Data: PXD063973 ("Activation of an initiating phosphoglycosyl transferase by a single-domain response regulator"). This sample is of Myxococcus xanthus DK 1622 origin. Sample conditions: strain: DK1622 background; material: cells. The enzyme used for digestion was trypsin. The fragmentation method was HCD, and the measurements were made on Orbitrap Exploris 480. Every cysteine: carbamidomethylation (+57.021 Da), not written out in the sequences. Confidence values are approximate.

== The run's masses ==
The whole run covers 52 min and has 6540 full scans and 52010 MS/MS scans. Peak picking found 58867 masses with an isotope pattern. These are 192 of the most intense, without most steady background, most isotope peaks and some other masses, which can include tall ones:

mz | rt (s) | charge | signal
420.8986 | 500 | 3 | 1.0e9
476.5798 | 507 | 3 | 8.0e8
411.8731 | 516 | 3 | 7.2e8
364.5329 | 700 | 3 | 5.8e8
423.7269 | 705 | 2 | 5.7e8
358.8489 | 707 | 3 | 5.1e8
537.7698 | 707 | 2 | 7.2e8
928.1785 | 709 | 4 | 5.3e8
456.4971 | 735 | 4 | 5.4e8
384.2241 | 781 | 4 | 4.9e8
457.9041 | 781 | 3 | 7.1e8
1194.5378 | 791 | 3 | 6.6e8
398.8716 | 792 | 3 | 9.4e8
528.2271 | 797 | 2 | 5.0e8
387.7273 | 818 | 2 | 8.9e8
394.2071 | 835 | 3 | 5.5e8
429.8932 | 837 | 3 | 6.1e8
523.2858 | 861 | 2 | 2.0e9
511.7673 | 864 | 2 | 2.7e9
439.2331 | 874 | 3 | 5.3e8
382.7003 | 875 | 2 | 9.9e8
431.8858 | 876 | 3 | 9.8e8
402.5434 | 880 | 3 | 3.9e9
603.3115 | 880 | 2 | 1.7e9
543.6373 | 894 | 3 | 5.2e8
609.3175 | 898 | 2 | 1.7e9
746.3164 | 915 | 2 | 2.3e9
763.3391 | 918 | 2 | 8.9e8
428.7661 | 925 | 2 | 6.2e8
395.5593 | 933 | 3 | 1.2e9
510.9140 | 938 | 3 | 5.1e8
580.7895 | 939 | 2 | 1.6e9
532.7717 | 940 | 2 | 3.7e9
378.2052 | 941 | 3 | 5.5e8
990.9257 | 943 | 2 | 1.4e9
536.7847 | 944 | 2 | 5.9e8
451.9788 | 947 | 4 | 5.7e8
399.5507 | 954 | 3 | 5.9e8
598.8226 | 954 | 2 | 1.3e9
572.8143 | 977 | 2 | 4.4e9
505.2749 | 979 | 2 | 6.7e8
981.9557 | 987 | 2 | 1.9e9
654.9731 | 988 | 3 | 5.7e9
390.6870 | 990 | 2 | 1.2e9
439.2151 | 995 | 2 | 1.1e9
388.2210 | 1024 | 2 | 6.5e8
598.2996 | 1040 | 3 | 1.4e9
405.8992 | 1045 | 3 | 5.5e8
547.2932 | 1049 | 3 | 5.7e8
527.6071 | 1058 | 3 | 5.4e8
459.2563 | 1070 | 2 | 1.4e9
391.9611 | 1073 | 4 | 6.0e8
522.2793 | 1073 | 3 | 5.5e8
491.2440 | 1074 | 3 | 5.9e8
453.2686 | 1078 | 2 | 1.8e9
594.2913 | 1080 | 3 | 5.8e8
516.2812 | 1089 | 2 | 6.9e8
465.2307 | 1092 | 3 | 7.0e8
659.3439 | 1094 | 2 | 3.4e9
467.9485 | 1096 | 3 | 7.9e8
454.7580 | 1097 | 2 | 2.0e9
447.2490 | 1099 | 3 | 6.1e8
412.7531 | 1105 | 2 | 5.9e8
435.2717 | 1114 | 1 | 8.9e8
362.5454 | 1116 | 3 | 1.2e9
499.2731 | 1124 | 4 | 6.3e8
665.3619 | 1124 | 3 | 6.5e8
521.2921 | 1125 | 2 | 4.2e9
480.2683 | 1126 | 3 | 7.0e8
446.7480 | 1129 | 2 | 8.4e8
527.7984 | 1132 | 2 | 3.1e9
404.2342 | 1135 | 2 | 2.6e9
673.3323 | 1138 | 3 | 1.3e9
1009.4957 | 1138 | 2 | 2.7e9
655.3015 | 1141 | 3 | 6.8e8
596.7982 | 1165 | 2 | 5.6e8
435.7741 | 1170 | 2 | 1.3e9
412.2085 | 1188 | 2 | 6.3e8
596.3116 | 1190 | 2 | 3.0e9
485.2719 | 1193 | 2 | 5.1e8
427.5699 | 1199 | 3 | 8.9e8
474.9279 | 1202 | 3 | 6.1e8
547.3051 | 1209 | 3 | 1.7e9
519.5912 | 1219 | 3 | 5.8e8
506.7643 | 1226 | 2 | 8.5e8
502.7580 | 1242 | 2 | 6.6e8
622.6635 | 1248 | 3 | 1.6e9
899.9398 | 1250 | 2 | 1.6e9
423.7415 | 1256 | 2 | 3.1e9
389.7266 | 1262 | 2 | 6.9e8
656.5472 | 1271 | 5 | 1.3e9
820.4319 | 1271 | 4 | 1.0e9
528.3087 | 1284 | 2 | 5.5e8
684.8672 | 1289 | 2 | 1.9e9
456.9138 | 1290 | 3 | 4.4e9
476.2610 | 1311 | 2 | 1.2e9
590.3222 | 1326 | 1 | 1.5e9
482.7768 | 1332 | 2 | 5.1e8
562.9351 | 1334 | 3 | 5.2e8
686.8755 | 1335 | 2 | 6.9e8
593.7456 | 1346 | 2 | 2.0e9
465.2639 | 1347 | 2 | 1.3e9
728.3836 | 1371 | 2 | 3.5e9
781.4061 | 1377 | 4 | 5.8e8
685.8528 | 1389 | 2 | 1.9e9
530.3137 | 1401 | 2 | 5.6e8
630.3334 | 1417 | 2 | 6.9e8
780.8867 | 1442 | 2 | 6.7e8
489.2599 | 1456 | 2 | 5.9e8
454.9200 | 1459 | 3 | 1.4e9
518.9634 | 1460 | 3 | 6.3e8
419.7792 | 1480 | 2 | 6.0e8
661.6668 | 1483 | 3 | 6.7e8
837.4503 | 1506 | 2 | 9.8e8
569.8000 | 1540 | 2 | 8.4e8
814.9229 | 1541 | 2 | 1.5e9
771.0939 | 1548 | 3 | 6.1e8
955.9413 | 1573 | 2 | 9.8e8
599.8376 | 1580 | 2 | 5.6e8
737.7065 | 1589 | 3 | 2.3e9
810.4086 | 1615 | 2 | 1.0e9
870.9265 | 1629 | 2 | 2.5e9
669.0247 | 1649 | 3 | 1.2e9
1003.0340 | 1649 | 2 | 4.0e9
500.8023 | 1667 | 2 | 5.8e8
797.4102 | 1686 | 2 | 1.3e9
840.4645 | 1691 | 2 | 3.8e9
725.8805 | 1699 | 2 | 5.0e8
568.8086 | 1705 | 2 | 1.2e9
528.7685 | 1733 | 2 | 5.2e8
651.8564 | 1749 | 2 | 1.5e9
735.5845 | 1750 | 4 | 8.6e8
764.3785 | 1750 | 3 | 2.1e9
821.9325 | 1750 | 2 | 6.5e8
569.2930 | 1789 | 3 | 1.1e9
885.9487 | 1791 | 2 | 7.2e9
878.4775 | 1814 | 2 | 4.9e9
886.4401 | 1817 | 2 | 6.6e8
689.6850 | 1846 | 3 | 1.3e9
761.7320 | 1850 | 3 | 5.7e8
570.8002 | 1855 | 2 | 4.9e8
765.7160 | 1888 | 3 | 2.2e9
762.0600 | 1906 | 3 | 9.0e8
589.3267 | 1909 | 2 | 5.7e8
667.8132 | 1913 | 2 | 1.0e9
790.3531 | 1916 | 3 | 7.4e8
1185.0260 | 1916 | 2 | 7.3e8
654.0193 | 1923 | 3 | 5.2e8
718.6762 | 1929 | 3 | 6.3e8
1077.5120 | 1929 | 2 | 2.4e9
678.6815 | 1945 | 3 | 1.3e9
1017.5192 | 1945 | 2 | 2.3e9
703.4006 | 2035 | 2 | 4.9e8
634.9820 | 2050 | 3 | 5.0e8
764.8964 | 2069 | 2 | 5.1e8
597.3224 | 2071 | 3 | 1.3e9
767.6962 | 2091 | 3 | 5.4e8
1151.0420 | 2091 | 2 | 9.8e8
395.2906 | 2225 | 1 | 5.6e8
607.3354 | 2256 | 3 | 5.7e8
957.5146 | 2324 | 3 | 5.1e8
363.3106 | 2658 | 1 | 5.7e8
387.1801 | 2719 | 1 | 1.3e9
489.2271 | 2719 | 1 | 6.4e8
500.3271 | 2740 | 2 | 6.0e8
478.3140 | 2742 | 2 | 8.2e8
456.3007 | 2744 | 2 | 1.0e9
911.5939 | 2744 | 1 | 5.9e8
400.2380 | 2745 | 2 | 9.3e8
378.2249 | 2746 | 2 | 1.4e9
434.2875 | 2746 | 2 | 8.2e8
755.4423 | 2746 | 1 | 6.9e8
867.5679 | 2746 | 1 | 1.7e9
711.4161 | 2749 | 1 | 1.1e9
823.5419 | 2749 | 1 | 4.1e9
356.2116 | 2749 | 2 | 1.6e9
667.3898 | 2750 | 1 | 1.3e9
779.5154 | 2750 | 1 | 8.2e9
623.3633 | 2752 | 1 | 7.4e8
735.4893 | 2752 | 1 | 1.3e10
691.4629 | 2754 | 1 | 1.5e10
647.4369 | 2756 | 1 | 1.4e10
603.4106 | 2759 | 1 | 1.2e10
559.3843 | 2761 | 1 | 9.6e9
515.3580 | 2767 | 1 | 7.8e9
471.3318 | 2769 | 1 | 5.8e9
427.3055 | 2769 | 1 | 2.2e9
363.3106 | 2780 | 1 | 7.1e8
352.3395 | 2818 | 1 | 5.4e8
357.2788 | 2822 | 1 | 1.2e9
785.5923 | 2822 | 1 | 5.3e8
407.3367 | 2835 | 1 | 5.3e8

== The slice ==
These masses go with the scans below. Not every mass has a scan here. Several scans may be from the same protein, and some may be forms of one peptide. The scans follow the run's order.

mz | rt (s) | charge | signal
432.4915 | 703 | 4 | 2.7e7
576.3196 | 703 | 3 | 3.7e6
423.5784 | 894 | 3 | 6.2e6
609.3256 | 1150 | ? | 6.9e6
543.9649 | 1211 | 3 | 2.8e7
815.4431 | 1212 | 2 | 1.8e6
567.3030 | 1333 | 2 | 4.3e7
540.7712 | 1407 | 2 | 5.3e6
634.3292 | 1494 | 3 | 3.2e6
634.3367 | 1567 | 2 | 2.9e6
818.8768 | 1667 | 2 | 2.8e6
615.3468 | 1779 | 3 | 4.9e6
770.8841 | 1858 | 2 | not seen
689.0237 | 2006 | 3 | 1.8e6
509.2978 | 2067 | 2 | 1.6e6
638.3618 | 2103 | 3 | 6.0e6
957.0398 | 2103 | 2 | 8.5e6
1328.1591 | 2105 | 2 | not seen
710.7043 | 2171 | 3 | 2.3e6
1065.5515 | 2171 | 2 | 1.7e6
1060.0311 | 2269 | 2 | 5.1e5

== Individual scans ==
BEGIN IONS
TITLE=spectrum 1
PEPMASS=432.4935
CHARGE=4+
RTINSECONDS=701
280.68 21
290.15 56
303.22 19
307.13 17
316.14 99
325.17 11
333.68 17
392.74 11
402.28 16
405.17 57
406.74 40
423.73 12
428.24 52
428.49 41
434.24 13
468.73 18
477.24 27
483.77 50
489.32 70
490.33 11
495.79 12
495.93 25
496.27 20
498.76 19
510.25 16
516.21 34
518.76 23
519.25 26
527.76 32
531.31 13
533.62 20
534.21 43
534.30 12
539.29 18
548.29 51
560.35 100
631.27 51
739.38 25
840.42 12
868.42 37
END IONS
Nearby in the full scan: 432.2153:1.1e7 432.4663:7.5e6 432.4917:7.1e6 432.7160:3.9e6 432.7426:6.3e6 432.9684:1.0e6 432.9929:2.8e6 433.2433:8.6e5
Peak assignments:
m/z 303.22: y_2 +KR
m/z 402.28: y_3 +V
m/z 489.32: y_4 +S
m/z 560.35: y_5 +A
m/z 280.68: y_5(2+)
m/z 495.79: y_9(2+)
m/z 531.31: y_10(2+) +A
m/z 495.93: y_14(3+)
m/z 533.62: y_15(3+) +L
m/z 333.68: b_6(2+)
m/z 477.24: b_9(2+) +ATD
m/z 527.76: b_10(2+) +T
m/z 325.17: b_6-17(2+)
m/z 468.73: b_9-17(2+)
m/z 518.76: b_10-18(2+)
m/z 519.25: b_10-17(2+)
m/z 428.24: p-17(4+)
m/z 428.49: p-17(4+) iso1
Best hit: KLASEHATDTIASVKR, 99%
Protein: Chaperone protein HscA homolog (hscA, Q1D2G2)

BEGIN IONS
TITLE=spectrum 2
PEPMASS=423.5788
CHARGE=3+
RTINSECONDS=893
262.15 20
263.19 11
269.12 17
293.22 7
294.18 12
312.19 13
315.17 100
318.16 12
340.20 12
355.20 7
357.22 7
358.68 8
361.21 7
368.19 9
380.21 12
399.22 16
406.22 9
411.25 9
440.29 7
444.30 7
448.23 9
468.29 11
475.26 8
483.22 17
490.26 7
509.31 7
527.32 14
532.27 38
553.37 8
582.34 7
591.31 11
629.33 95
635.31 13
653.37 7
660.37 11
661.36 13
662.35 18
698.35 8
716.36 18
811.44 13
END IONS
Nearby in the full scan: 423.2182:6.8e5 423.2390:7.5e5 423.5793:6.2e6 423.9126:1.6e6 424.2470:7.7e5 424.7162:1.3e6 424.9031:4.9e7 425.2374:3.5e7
Peak assignments:
m/z 361.21: y_3 +VDK
m/z 475.26: y_4 +N
m/z 532.27: y_5 +G
m/z 629.33: y_6 +P
m/z 315.17: y_6(2+)
m/z 716.36: y_7 +S
m/z 358.68: y_7(2+)
m/z 440.29: b_4
m/z 553.37: b_5 +L
m/z 698.35: y_7-18
m/z 811.44: y_8-18
m/z 406.22: y_8-18(2+)
m/z 269.12: int. PGN
m/z 355.20: int. LSPG
m/z 368.19: int. PGNV
m/z 399.22: int. PTLS
m/z 483.22: int. PGNVD
Best hit: LKPTLSPGNVDK, 99%
Protein: Putative NADH dehydrogenase/NAD(P)H nitroreductase MXAN_7067 (MXAN_7067, Q1CWP3)

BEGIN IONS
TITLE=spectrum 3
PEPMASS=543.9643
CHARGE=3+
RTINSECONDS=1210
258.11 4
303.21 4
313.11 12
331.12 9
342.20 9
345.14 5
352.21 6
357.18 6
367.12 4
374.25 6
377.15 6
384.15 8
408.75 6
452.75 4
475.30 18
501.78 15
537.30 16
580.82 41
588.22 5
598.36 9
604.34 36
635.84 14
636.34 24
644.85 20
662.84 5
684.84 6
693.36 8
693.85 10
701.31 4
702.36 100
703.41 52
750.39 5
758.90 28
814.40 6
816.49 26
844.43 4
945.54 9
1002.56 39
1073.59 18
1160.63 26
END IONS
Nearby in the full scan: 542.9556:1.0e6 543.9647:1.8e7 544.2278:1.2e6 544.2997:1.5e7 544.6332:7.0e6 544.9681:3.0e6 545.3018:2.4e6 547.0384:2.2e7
Peak assignments:
m/z 303.21: y_2 +KR
m/z 374.25: y_3 +A
m/z 475.30: y_4 +T
m/z 604.34: y_5 +E
m/z 703.41: y_6 +V
m/z 352.21: y_6(2+)
m/z 816.49: y_7 +I
m/z 408.75: y_7(2+)
m/z 945.54: y_8 +E
m/z 1002.56: y_9 +G
m/z 501.78: y_9(2+)
m/z 1073.59: y_10 +A
m/z 537.30: y_10(2+)
m/z 1160.63: y_11 +S
m/z 580.82: y_11(2+)
m/z 644.85: y_12(2+) +Q
m/z 702.36: y_13(2+) +D
m/z 758.90: y_14(2+) +L
m/z 342.20: b_3 +LLD
m/z 814.40: b_8
m/z 635.84: y_12-18(2+)
m/z 636.34: y_12-17(2+)
m/z 693.36: y_13-18(2+)
m/z 693.85: y_13-17(2+)
m/z 750.39: y_14-17(2+)
m/z 258.11: int. AGE
m/z 313.11: int. DQS-18
m/z 331.12: int. DQS
m/z 345.14: int. SAGE
m/z 357.18: int. LDQ
Best hit: LLDQSAGEIVETAKR, 99%
Protein: Small ribosomal subunit protein uS10 (rpsJ, Q1D775)

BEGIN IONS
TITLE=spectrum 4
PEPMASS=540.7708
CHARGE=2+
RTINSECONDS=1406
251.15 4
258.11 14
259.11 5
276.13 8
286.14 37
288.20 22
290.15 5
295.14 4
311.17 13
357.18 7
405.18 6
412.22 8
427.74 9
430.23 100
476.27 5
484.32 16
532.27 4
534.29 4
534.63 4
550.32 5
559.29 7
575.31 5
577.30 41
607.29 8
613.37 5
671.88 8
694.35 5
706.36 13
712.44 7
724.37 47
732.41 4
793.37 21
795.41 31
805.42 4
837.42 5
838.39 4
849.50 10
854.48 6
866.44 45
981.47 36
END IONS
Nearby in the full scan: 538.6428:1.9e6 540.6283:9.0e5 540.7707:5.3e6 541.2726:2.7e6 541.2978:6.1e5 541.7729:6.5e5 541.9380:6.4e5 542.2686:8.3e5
Peak assignments:
m/z 430.23: y_4
m/z 577.30: y_5 +F
m/z 724.37: y_6 +F
m/z 795.41: y_7 +A
m/z 866.44: y_8 +A
m/z 981.47: y_9 +D
m/z 286.14: b_3 +VDA
m/z 357.18: b_4 +A
m/z 412.22: y_4-18
m/z 559.29: y_5-18
m/z 706.36: y_6-18
m/z 258.11: int. DAA
m/z 290.15: int. AAF
m/z 295.14: int. FF
m/z 405.18: int. DAAF
Best hit: VDAAFFPEGK, 99%
Protein: Putative NADH dehydrogenase/NAD(P)H nitroreductase MXAN_7067 (MXAN_7067, Q1CWP3)

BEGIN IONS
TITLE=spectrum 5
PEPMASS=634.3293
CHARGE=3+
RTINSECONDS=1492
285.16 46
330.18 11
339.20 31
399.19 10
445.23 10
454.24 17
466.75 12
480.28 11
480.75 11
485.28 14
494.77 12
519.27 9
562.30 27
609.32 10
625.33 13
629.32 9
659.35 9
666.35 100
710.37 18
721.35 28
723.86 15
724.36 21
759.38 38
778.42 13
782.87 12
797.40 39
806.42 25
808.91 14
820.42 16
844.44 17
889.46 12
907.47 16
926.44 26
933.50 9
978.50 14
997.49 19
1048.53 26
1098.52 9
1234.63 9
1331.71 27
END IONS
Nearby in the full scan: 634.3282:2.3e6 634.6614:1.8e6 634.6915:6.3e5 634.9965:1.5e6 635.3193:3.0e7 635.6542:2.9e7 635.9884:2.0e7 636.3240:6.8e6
Peak assignments:
m/z 519.27: y_4
m/z 721.35: y_6 +AM
m/z 820.42: y_7 +V
m/z 933.50: y_8 +L
m/z 1048.53: y_9 +D
m/z 1234.63: y_11 +SV
m/z 1331.71: y_12 +P
m/z 666.35: y_12(2+)
m/z 723.86: y_13(2+) +D
m/z 759.38: y_14(2+) +A
m/z 808.91: y_15(2+) +V
m/z 844.44: y_16(2+) +A
m/z 285.16: b_3 +VNA
m/z 609.32: y_11-17(2+)
m/z 399.19: int. DPSV
m/z 724.36: y_13(2+) iso1
Best hit: VNAVADPSVDLVAMEKDK, 99%
Protein: Membrane protein (MXAN_3169, Q1D7K1)
Looks chimeric with: YRLEPFTAESTEAYVK (3+), giving y_4 480.28, b_4 562.30, b_5 659.35, y_6 710.37, y_7 797.40, b_6 806.42, b_7 907.47, y_8 926.44, b_8 978.50, y_9 997.49, y_10 1098.52

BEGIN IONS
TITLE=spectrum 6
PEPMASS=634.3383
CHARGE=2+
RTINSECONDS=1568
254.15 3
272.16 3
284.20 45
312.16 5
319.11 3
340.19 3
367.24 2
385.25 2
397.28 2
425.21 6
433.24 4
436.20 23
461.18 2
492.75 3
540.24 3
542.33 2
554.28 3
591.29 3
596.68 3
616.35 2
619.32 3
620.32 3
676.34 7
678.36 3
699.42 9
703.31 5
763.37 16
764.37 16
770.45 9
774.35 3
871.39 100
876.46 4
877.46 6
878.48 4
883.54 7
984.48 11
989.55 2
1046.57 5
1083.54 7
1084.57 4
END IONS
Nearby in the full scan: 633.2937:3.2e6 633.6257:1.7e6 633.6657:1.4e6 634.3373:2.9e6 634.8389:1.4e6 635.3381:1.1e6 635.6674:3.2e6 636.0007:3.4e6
Peak assignments:
m/z 425.21: y_3 +YSR
m/z 540.24: y_4 +D
m/z 703.31: y_5 +Y
m/z 774.35: y_6 +A
m/z 871.39: y_7 +P
m/z 436.20: y_7(2+)
m/z 984.48: y_8 +I
m/z 492.75: y_8(2+)
m/z 1083.54: y_9 +V
m/z 284.20: b_3 +ALV
m/z 397.28: b_4 +I
Best hit: ALVIPAYDYSR, 99%
Protein: DAC domain-containing protein (MXAN_3199, Q1D7H3)

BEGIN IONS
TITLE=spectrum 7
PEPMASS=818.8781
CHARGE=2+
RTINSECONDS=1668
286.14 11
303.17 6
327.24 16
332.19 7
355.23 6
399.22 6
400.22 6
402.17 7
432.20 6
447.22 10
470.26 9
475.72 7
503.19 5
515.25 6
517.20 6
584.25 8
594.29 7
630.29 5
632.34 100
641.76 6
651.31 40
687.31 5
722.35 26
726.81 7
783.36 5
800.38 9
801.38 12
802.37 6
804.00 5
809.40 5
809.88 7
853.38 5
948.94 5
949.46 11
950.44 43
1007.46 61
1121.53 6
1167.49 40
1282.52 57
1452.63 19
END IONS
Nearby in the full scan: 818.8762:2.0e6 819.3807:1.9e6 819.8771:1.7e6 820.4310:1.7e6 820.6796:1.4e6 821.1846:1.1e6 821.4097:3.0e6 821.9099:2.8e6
Peak assignments:
m/z 332.19: y_3 +NAK
m/z 447.22: y_4 +D
m/z 594.29: y_5 +F
m/z 651.31: y_6 +G
m/z 722.35: y_7 +A
m/z 853.38: y_8 +M
m/z 950.44: y_9 +P
m/z 475.72: y_9(2+)
m/z 1007.46: y_10 +G
m/z 1167.49: y_11 +C
m/z 584.25: y_11(2+)
m/z 1282.52: y_12 +D
m/z 641.76: y_12(2+)
m/z 1452.63: y_14 +GL
m/z 726.81: y_14(2+)
m/z 783.36: y_15(2+) +L
m/z 355.23: b_4
m/z 470.26: b_5 +D
m/z 630.29: b_6 +C
m/z 687.31: b_7 +G
m/z 327.24: a_4
m/z 809.88: p-18(2+)
m/z 286.14: int. GLD
m/z 399.22: int. LGLD
Best hit: ALGLDCGPMAGFDNAK, 99%
Protein: Putative NADH dehydrogenase/NAD(P)H nitroreductase MXAN_7067 (MXAN_7067, Q1CWP3)

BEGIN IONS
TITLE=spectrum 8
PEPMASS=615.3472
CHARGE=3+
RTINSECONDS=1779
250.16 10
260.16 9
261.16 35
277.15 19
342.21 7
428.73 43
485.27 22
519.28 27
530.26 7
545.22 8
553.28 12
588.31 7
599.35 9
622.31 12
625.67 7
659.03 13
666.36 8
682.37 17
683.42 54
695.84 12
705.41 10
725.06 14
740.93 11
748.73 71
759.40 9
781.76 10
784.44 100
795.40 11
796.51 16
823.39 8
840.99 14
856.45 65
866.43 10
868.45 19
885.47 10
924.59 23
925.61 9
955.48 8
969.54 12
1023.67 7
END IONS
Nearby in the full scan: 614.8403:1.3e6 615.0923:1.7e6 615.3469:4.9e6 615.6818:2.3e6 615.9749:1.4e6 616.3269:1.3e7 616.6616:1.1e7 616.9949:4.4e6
Peak assignments:
m/z 683.42: y_7
m/z 342.21: y_7(2+)
m/z 796.51: y_8 +I
m/z 924.59: y_9 +K
m/z 1023.67: y_10 +V
m/z 705.41: y_14(2+)
m/z 740.93: y_15(2+) +A
m/z 784.44: y_16(2+) +S
m/z 840.99: y_17(2+) +L
m/z 277.15: b_2 +YL
Best hit: YLSAADEAVKIPLGLGAR, 90%
Protein: DAC domain-containing protein (MXAN_3199, Q1D7H3)
Looks chimeric with: RLSLEPGDLAELTYGGR (3+), giving y_5 553.28, b_5 599.35, y_6 666.36, y_7 795.40, y_8 866.43, b_8 868.45

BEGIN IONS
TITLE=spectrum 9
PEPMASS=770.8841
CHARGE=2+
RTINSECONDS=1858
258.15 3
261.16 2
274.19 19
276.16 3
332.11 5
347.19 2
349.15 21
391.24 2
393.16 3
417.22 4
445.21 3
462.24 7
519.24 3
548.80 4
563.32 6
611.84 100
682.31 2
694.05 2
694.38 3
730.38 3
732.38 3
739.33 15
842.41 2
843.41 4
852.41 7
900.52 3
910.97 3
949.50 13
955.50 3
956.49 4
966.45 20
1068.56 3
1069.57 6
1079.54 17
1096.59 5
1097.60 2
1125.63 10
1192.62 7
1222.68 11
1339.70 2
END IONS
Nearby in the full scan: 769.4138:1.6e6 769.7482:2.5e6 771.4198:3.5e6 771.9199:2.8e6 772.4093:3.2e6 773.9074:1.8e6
Peak assignments:
m/z 276.16: y_2 +EK
m/z 347.19: y_3 +A
m/z 519.24: y_5 +GD
m/z 682.31: y_6 +Y
m/z 739.33: y_7 +G
m/z 852.41: y_8 +L
m/z 966.45: y_9 +N
m/z 1192.62: y_11 +LI
m/z 1339.70: y_12 +F
m/z 349.15: b_3 +SNF
m/z 462.24: b_4 +L
m/z 1079.54: b_10
m/z 258.15: y_2-18
m/z 445.21: b_4-17
Best hit: SNFLINLGYGDAEK, 99%
Protein: Putative NADH dehydrogenase/NAD(P)H nitroreductase MXAN_7067 (MXAN_7067, Q1CWP3)

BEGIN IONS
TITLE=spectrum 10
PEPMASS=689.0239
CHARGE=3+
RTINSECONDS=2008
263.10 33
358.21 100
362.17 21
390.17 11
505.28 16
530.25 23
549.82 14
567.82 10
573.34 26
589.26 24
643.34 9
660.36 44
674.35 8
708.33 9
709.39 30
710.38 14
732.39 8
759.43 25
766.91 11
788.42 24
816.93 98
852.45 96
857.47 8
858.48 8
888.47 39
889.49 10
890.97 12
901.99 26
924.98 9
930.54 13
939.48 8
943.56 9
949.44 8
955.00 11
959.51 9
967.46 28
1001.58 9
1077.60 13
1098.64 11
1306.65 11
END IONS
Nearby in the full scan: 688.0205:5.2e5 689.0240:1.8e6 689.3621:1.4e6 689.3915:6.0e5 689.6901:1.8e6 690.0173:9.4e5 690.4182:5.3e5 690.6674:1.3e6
Peak assignments: no ion series assigned
Best hit: no confident match

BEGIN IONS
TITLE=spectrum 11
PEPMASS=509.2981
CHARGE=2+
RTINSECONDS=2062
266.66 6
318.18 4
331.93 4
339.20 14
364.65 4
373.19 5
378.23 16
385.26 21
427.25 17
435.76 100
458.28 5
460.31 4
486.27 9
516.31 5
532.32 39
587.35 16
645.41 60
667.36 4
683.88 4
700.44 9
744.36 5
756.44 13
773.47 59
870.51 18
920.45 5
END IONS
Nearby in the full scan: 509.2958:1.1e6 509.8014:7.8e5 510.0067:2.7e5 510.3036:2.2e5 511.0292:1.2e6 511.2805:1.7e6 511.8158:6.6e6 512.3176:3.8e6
Peak assignments:
m/z 385.26: y_3 +PLR
m/z 532.32: y_4 +F
m/z 266.66: y_4(2+)
m/z 645.41: y_5 +L
m/z 773.47: y_6 +Q
m/z 870.51: y_7 +P
m/z 435.76: y_7(2+)
m/z 373.19: b_3 +FPQ
m/z 486.27: b_4 +L
m/z 756.44: y_6-17
m/z 427.25: y_7-17(2+)
m/z 458.28: a_4
m/z 339.20: int. PQL
Best hit: FPQLFPLR, 99%
Protein: Putative NADH dehydrogenase/NAD(P)H nitroreductase MXAN_7067 (MXAN_7067, Q1CWP3)
Looks chimeric with: FGLLAVIER (2+), giving b_3 318.18, y_4 516.31, y_5 587.35, y_6 700.44

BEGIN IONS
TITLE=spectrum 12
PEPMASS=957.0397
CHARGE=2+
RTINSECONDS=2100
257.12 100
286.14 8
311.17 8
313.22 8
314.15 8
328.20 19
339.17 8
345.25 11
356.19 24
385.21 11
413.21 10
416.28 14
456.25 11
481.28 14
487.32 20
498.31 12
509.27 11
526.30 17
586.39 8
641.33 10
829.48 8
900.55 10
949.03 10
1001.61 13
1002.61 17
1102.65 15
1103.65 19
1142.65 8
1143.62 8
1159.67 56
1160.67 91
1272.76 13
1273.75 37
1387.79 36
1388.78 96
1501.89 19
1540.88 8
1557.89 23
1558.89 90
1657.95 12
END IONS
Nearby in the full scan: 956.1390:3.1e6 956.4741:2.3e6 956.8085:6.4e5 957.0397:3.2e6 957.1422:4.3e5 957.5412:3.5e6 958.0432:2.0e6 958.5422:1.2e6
Peak assignments:
m/z 345.25: y_3 +VVK
m/z 416.28: y_4 +A
m/z 487.32: y_5 +A
m/z 586.39: y_6 +V
m/z 900.55: y_9 +NSL
m/z 1001.61: y_10 +T
m/z 1102.65: y_11 +T
m/z 1159.67: y_12 +G
m/z 1272.76: y_13 +L
m/z 1387.79: y_14 +D
m/z 1557.89: y_16 +GI
m/z 257.12: b_3 +GQA
m/z 356.19: b_4 +V
m/z 413.21: b_5 +G
m/z 526.30: b_6 +I
m/z 641.33: b_7 +D
m/z 1142.65: y_12-17
m/z 1540.88: y_16-17
m/z 339.17: b_4-17
m/z 509.27: b_6-17
m/z 328.20: a_4
m/z 498.31: a_6
m/z 286.14: int. GID
m/z 385.21: int. VGID
m/z 1103.65: y_11 iso1
Best hit: GQAVGIDLGTTNSLVAAVVK, 99%
Protein: Chaperone protein HscA homolog (hscA, Q1D2G2)

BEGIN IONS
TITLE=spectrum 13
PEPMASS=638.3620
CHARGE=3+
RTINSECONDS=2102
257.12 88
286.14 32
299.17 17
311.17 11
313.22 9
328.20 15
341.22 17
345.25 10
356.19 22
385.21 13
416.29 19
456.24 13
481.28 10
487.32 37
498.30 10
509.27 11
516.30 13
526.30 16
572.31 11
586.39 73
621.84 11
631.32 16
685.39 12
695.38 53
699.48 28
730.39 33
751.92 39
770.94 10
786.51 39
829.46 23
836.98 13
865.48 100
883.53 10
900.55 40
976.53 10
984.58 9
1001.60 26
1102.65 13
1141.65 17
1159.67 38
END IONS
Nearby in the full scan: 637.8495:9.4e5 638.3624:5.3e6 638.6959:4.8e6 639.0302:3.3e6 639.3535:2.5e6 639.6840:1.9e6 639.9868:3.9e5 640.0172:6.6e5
The same neutral mass as scan 12, in a different charge state and at about the same time. Recurring here: that scan's y_3, y_4, y_5, y_6, y_9, y_10, y_11 and y_12.
Peak assignments:
m/z 345.25: y_3 +VVK
m/z 416.29: y_4 +A
m/z 487.32: y_5 +A
m/z 586.39: y_6 +V
m/z 699.48: y_7 +L
m/z 786.51: y_8 +S
m/z 900.55: y_9 +N
m/z 1001.60: y_10 +T
m/z 1102.65: y_11 +T
m/z 1159.67: y_12 +G
m/z 257.12: b_3 +GQA
m/z 356.19: b_4 +V
m/z 526.30: b_6 +GI
m/z 883.53: y_9-17
m/z 984.58: y_10-17
m/z 1141.65: y_12-18
m/z 685.39: y_14-18(2+)
m/z 770.94: y_16-17(2+)
m/z 509.27: b_6-17
m/z 328.20: a_4
m/z 286.14: int. GID
m/z 341.22: int. AVGI
m/z 385.21: int. VGID
Best hit: GQAVGIDLGTTNSLVAAVVK, 99%
Protein: Chaperone protein HscA homolog (hscA, Q1D2G2)
Looks chimeric with: ALNFVVDLPMR (2+), giving b_3 299.17, y_4 516.30, y_5 631.32, y_6 730.39, y_7 829.46, y_8 976.53

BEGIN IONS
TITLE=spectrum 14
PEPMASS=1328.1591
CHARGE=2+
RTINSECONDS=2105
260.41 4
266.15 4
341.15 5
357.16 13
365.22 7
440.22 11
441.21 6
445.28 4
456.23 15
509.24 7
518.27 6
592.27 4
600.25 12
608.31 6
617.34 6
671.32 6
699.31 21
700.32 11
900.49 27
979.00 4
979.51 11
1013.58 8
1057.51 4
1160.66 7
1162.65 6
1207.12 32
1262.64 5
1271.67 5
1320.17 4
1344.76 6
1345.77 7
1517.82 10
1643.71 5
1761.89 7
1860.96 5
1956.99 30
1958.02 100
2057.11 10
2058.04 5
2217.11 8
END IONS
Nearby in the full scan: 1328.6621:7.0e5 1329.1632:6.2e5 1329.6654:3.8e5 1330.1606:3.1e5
Peak assignments:
m/z 518.27: y_4
m/z 617.34: y_5 +V
m/z 900.49: y_8 +PSV
m/z 1013.58: y_9 +L
m/z 1160.66: y_10 +F
m/z 1344.76: y_12 +AL
m/z 1956.99: y_18
m/z 979.00: y_18(2+)
m/z 341.15: b_3 +DQP
m/z 440.22: b_4 +V
m/z 600.25: b_5 +C
m/z 699.31: b_6 +V
m/z 671.32: a_6
m/z 357.16: int. PVC
m/z 445.28: int. ALFL
m/z 456.23: int. PVCV
Best hit: DQPVCVPVDEGDALFLPSVVHYAK, 90%
Protein: Chaperone protein HscA homolog (hscA, Q1D2G2)

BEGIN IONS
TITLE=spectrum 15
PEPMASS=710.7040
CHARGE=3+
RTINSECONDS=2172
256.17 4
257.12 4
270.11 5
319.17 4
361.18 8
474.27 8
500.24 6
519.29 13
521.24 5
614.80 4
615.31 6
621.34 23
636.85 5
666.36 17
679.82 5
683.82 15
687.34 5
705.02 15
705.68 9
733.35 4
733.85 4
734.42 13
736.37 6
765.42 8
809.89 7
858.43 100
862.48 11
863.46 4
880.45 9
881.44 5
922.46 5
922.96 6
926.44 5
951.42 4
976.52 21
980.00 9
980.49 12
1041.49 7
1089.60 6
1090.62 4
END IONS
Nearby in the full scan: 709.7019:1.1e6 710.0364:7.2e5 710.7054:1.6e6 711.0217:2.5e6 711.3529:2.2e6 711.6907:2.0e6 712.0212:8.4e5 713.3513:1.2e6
Peak assignments:
m/z 361.18: y_3 +DAR
m/z 474.27: y_4 +L
m/z 621.34: y_5 +F
m/z 734.42: y_6 +L
m/z 862.48: y_7 +Q
m/z 976.52: y_8 +N
m/z 1089.60: y_9 +L
m/z 500.24: b_5
m/z 1041.49: b_11
m/z 705.02: p-17(3+)
m/z 257.12: int. QAG
Best hit: ATQQAGLDANALNQLFLDAR, 90%
Protein: Putative NADH dehydrogenase/NAD(P)H nitroreductase MXAN_7067 (MXAN_7067, Q1CWP3)

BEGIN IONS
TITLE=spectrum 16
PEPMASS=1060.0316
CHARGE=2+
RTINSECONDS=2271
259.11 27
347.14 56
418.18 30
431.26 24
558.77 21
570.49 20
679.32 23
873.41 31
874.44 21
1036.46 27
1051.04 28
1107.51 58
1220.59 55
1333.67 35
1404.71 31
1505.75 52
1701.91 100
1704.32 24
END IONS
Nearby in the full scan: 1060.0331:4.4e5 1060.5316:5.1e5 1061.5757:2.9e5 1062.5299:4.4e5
Peak assignments:
m/z 873.41: y_7
m/z 1036.46: y_8 +Y
m/z 1107.51: y_9 +A
m/z 1220.59: y_10 +I
m/z 1333.67: y_11 +I
m/z 1404.71: y_12 +A
m/z 1505.75: y_13 +T
m/z 347.14: b_3 +TMN
m/z 418.18: b_4 +A
Best hit: TMNAPVTAIIAYDTAFYEK, 90%
Protein: Putative NADH dehydrogenase/NAD(P)H nitroreductase MXAN_7067 (MXAN_7067, Q1CWP3)

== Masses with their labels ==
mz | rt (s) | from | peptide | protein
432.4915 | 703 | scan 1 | KLASEHATDTIASVKR | hscA
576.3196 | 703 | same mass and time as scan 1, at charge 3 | KLASEHATDTIASVKR | hscA
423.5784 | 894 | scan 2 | LKPTLSPGNVDK | Putative NADH dehydrogenase/NAD(P)H nitroreductase MXAN_7067 (Q1CWP3)
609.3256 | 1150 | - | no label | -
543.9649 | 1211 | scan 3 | LLDQSAGEIVETAKR | rpsJ
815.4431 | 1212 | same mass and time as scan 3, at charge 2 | LLDQSAGEIVETAKR | rpsJ
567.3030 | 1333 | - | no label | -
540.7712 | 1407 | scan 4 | VDAAFFPEGK | Putative NADH dehydrogenase/NAD(P)H nitroreductase MXAN_7067 (Q1CWP3)
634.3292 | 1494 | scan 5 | VNAVADPSVDLVAMEKDK | Membrane protein (Q1D7K1)
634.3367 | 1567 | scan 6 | ALVIPAYDYSR | DAC domain-containing protein (Q1D7H3)
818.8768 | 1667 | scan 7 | ALGLDCGPMAGFDNAK | Putative NADH dehydrogenase/NAD(P)H nitroreductase MXAN_7067 (Q1CWP3)
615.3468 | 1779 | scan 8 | YLSAADEAVKIPLGLGAR | DAC domain-containing protein (Q1D7H3)
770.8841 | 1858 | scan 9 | SNFLINLGYGDAEK | Putative NADH dehydrogenase/NAD(P)H nitroreductase MXAN_7067 (Q1CWP3)
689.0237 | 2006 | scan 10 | no label | -
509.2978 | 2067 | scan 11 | FPQLFPLR | Putative NADH dehydrogenase/NAD(P)H nitroreductase MXAN_7067 (Q1CWP3)
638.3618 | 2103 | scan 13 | GQAVGIDLGTTNSLVAAVVK | hscA
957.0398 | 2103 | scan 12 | GQAVGIDLGTTNSLVAAVVK | hscA
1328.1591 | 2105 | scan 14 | DQPVCVPVDEGDALFLPSVVHYAK | hscA
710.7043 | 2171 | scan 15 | ATQQAGLDANALNQLFLDAR | Putative NADH dehydrogenase/NAD(P)H nitroreductase MXAN_7067 (Q1CWP3)
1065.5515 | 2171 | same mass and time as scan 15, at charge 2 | ATQQAGLDANALNQLFLDAR | Putative NADH dehydrogenase/NAD(P)H nitroreductase MXAN_7067 (Q1CWP3)
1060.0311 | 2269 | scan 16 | TMNAPVTAIIAYDTAFYEK | Putative NADH dehydrogenase/NAD(P)H nitroreductase MXAN_7067 (Q1CWP3)

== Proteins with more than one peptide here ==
- Scans 1, 12, 13 and 14: 3 peptides of Chaperone protein HscA homolog (hscA, Q1D2G2). These scans cover residues 17-60 and 72-87 of its 615 residues.
- Scans 2, 4, 7, 9, 11, 15 and 16: 7 peptides of Putative NADH dehydrogenase/NAD(P)H nitroreductase MXAN_7067 (MXAN_7067, Q1CWP3). These scans cover residues 2-21, 69-107, 142-167 and 170-183 of its 200 residues.
- Scans 6 and 8: 2 peptides of DAC domain-containing protein (MXAN_3199, Q1D7H3). These scans cover residues 15-25 and 178-195 of its 239 residues.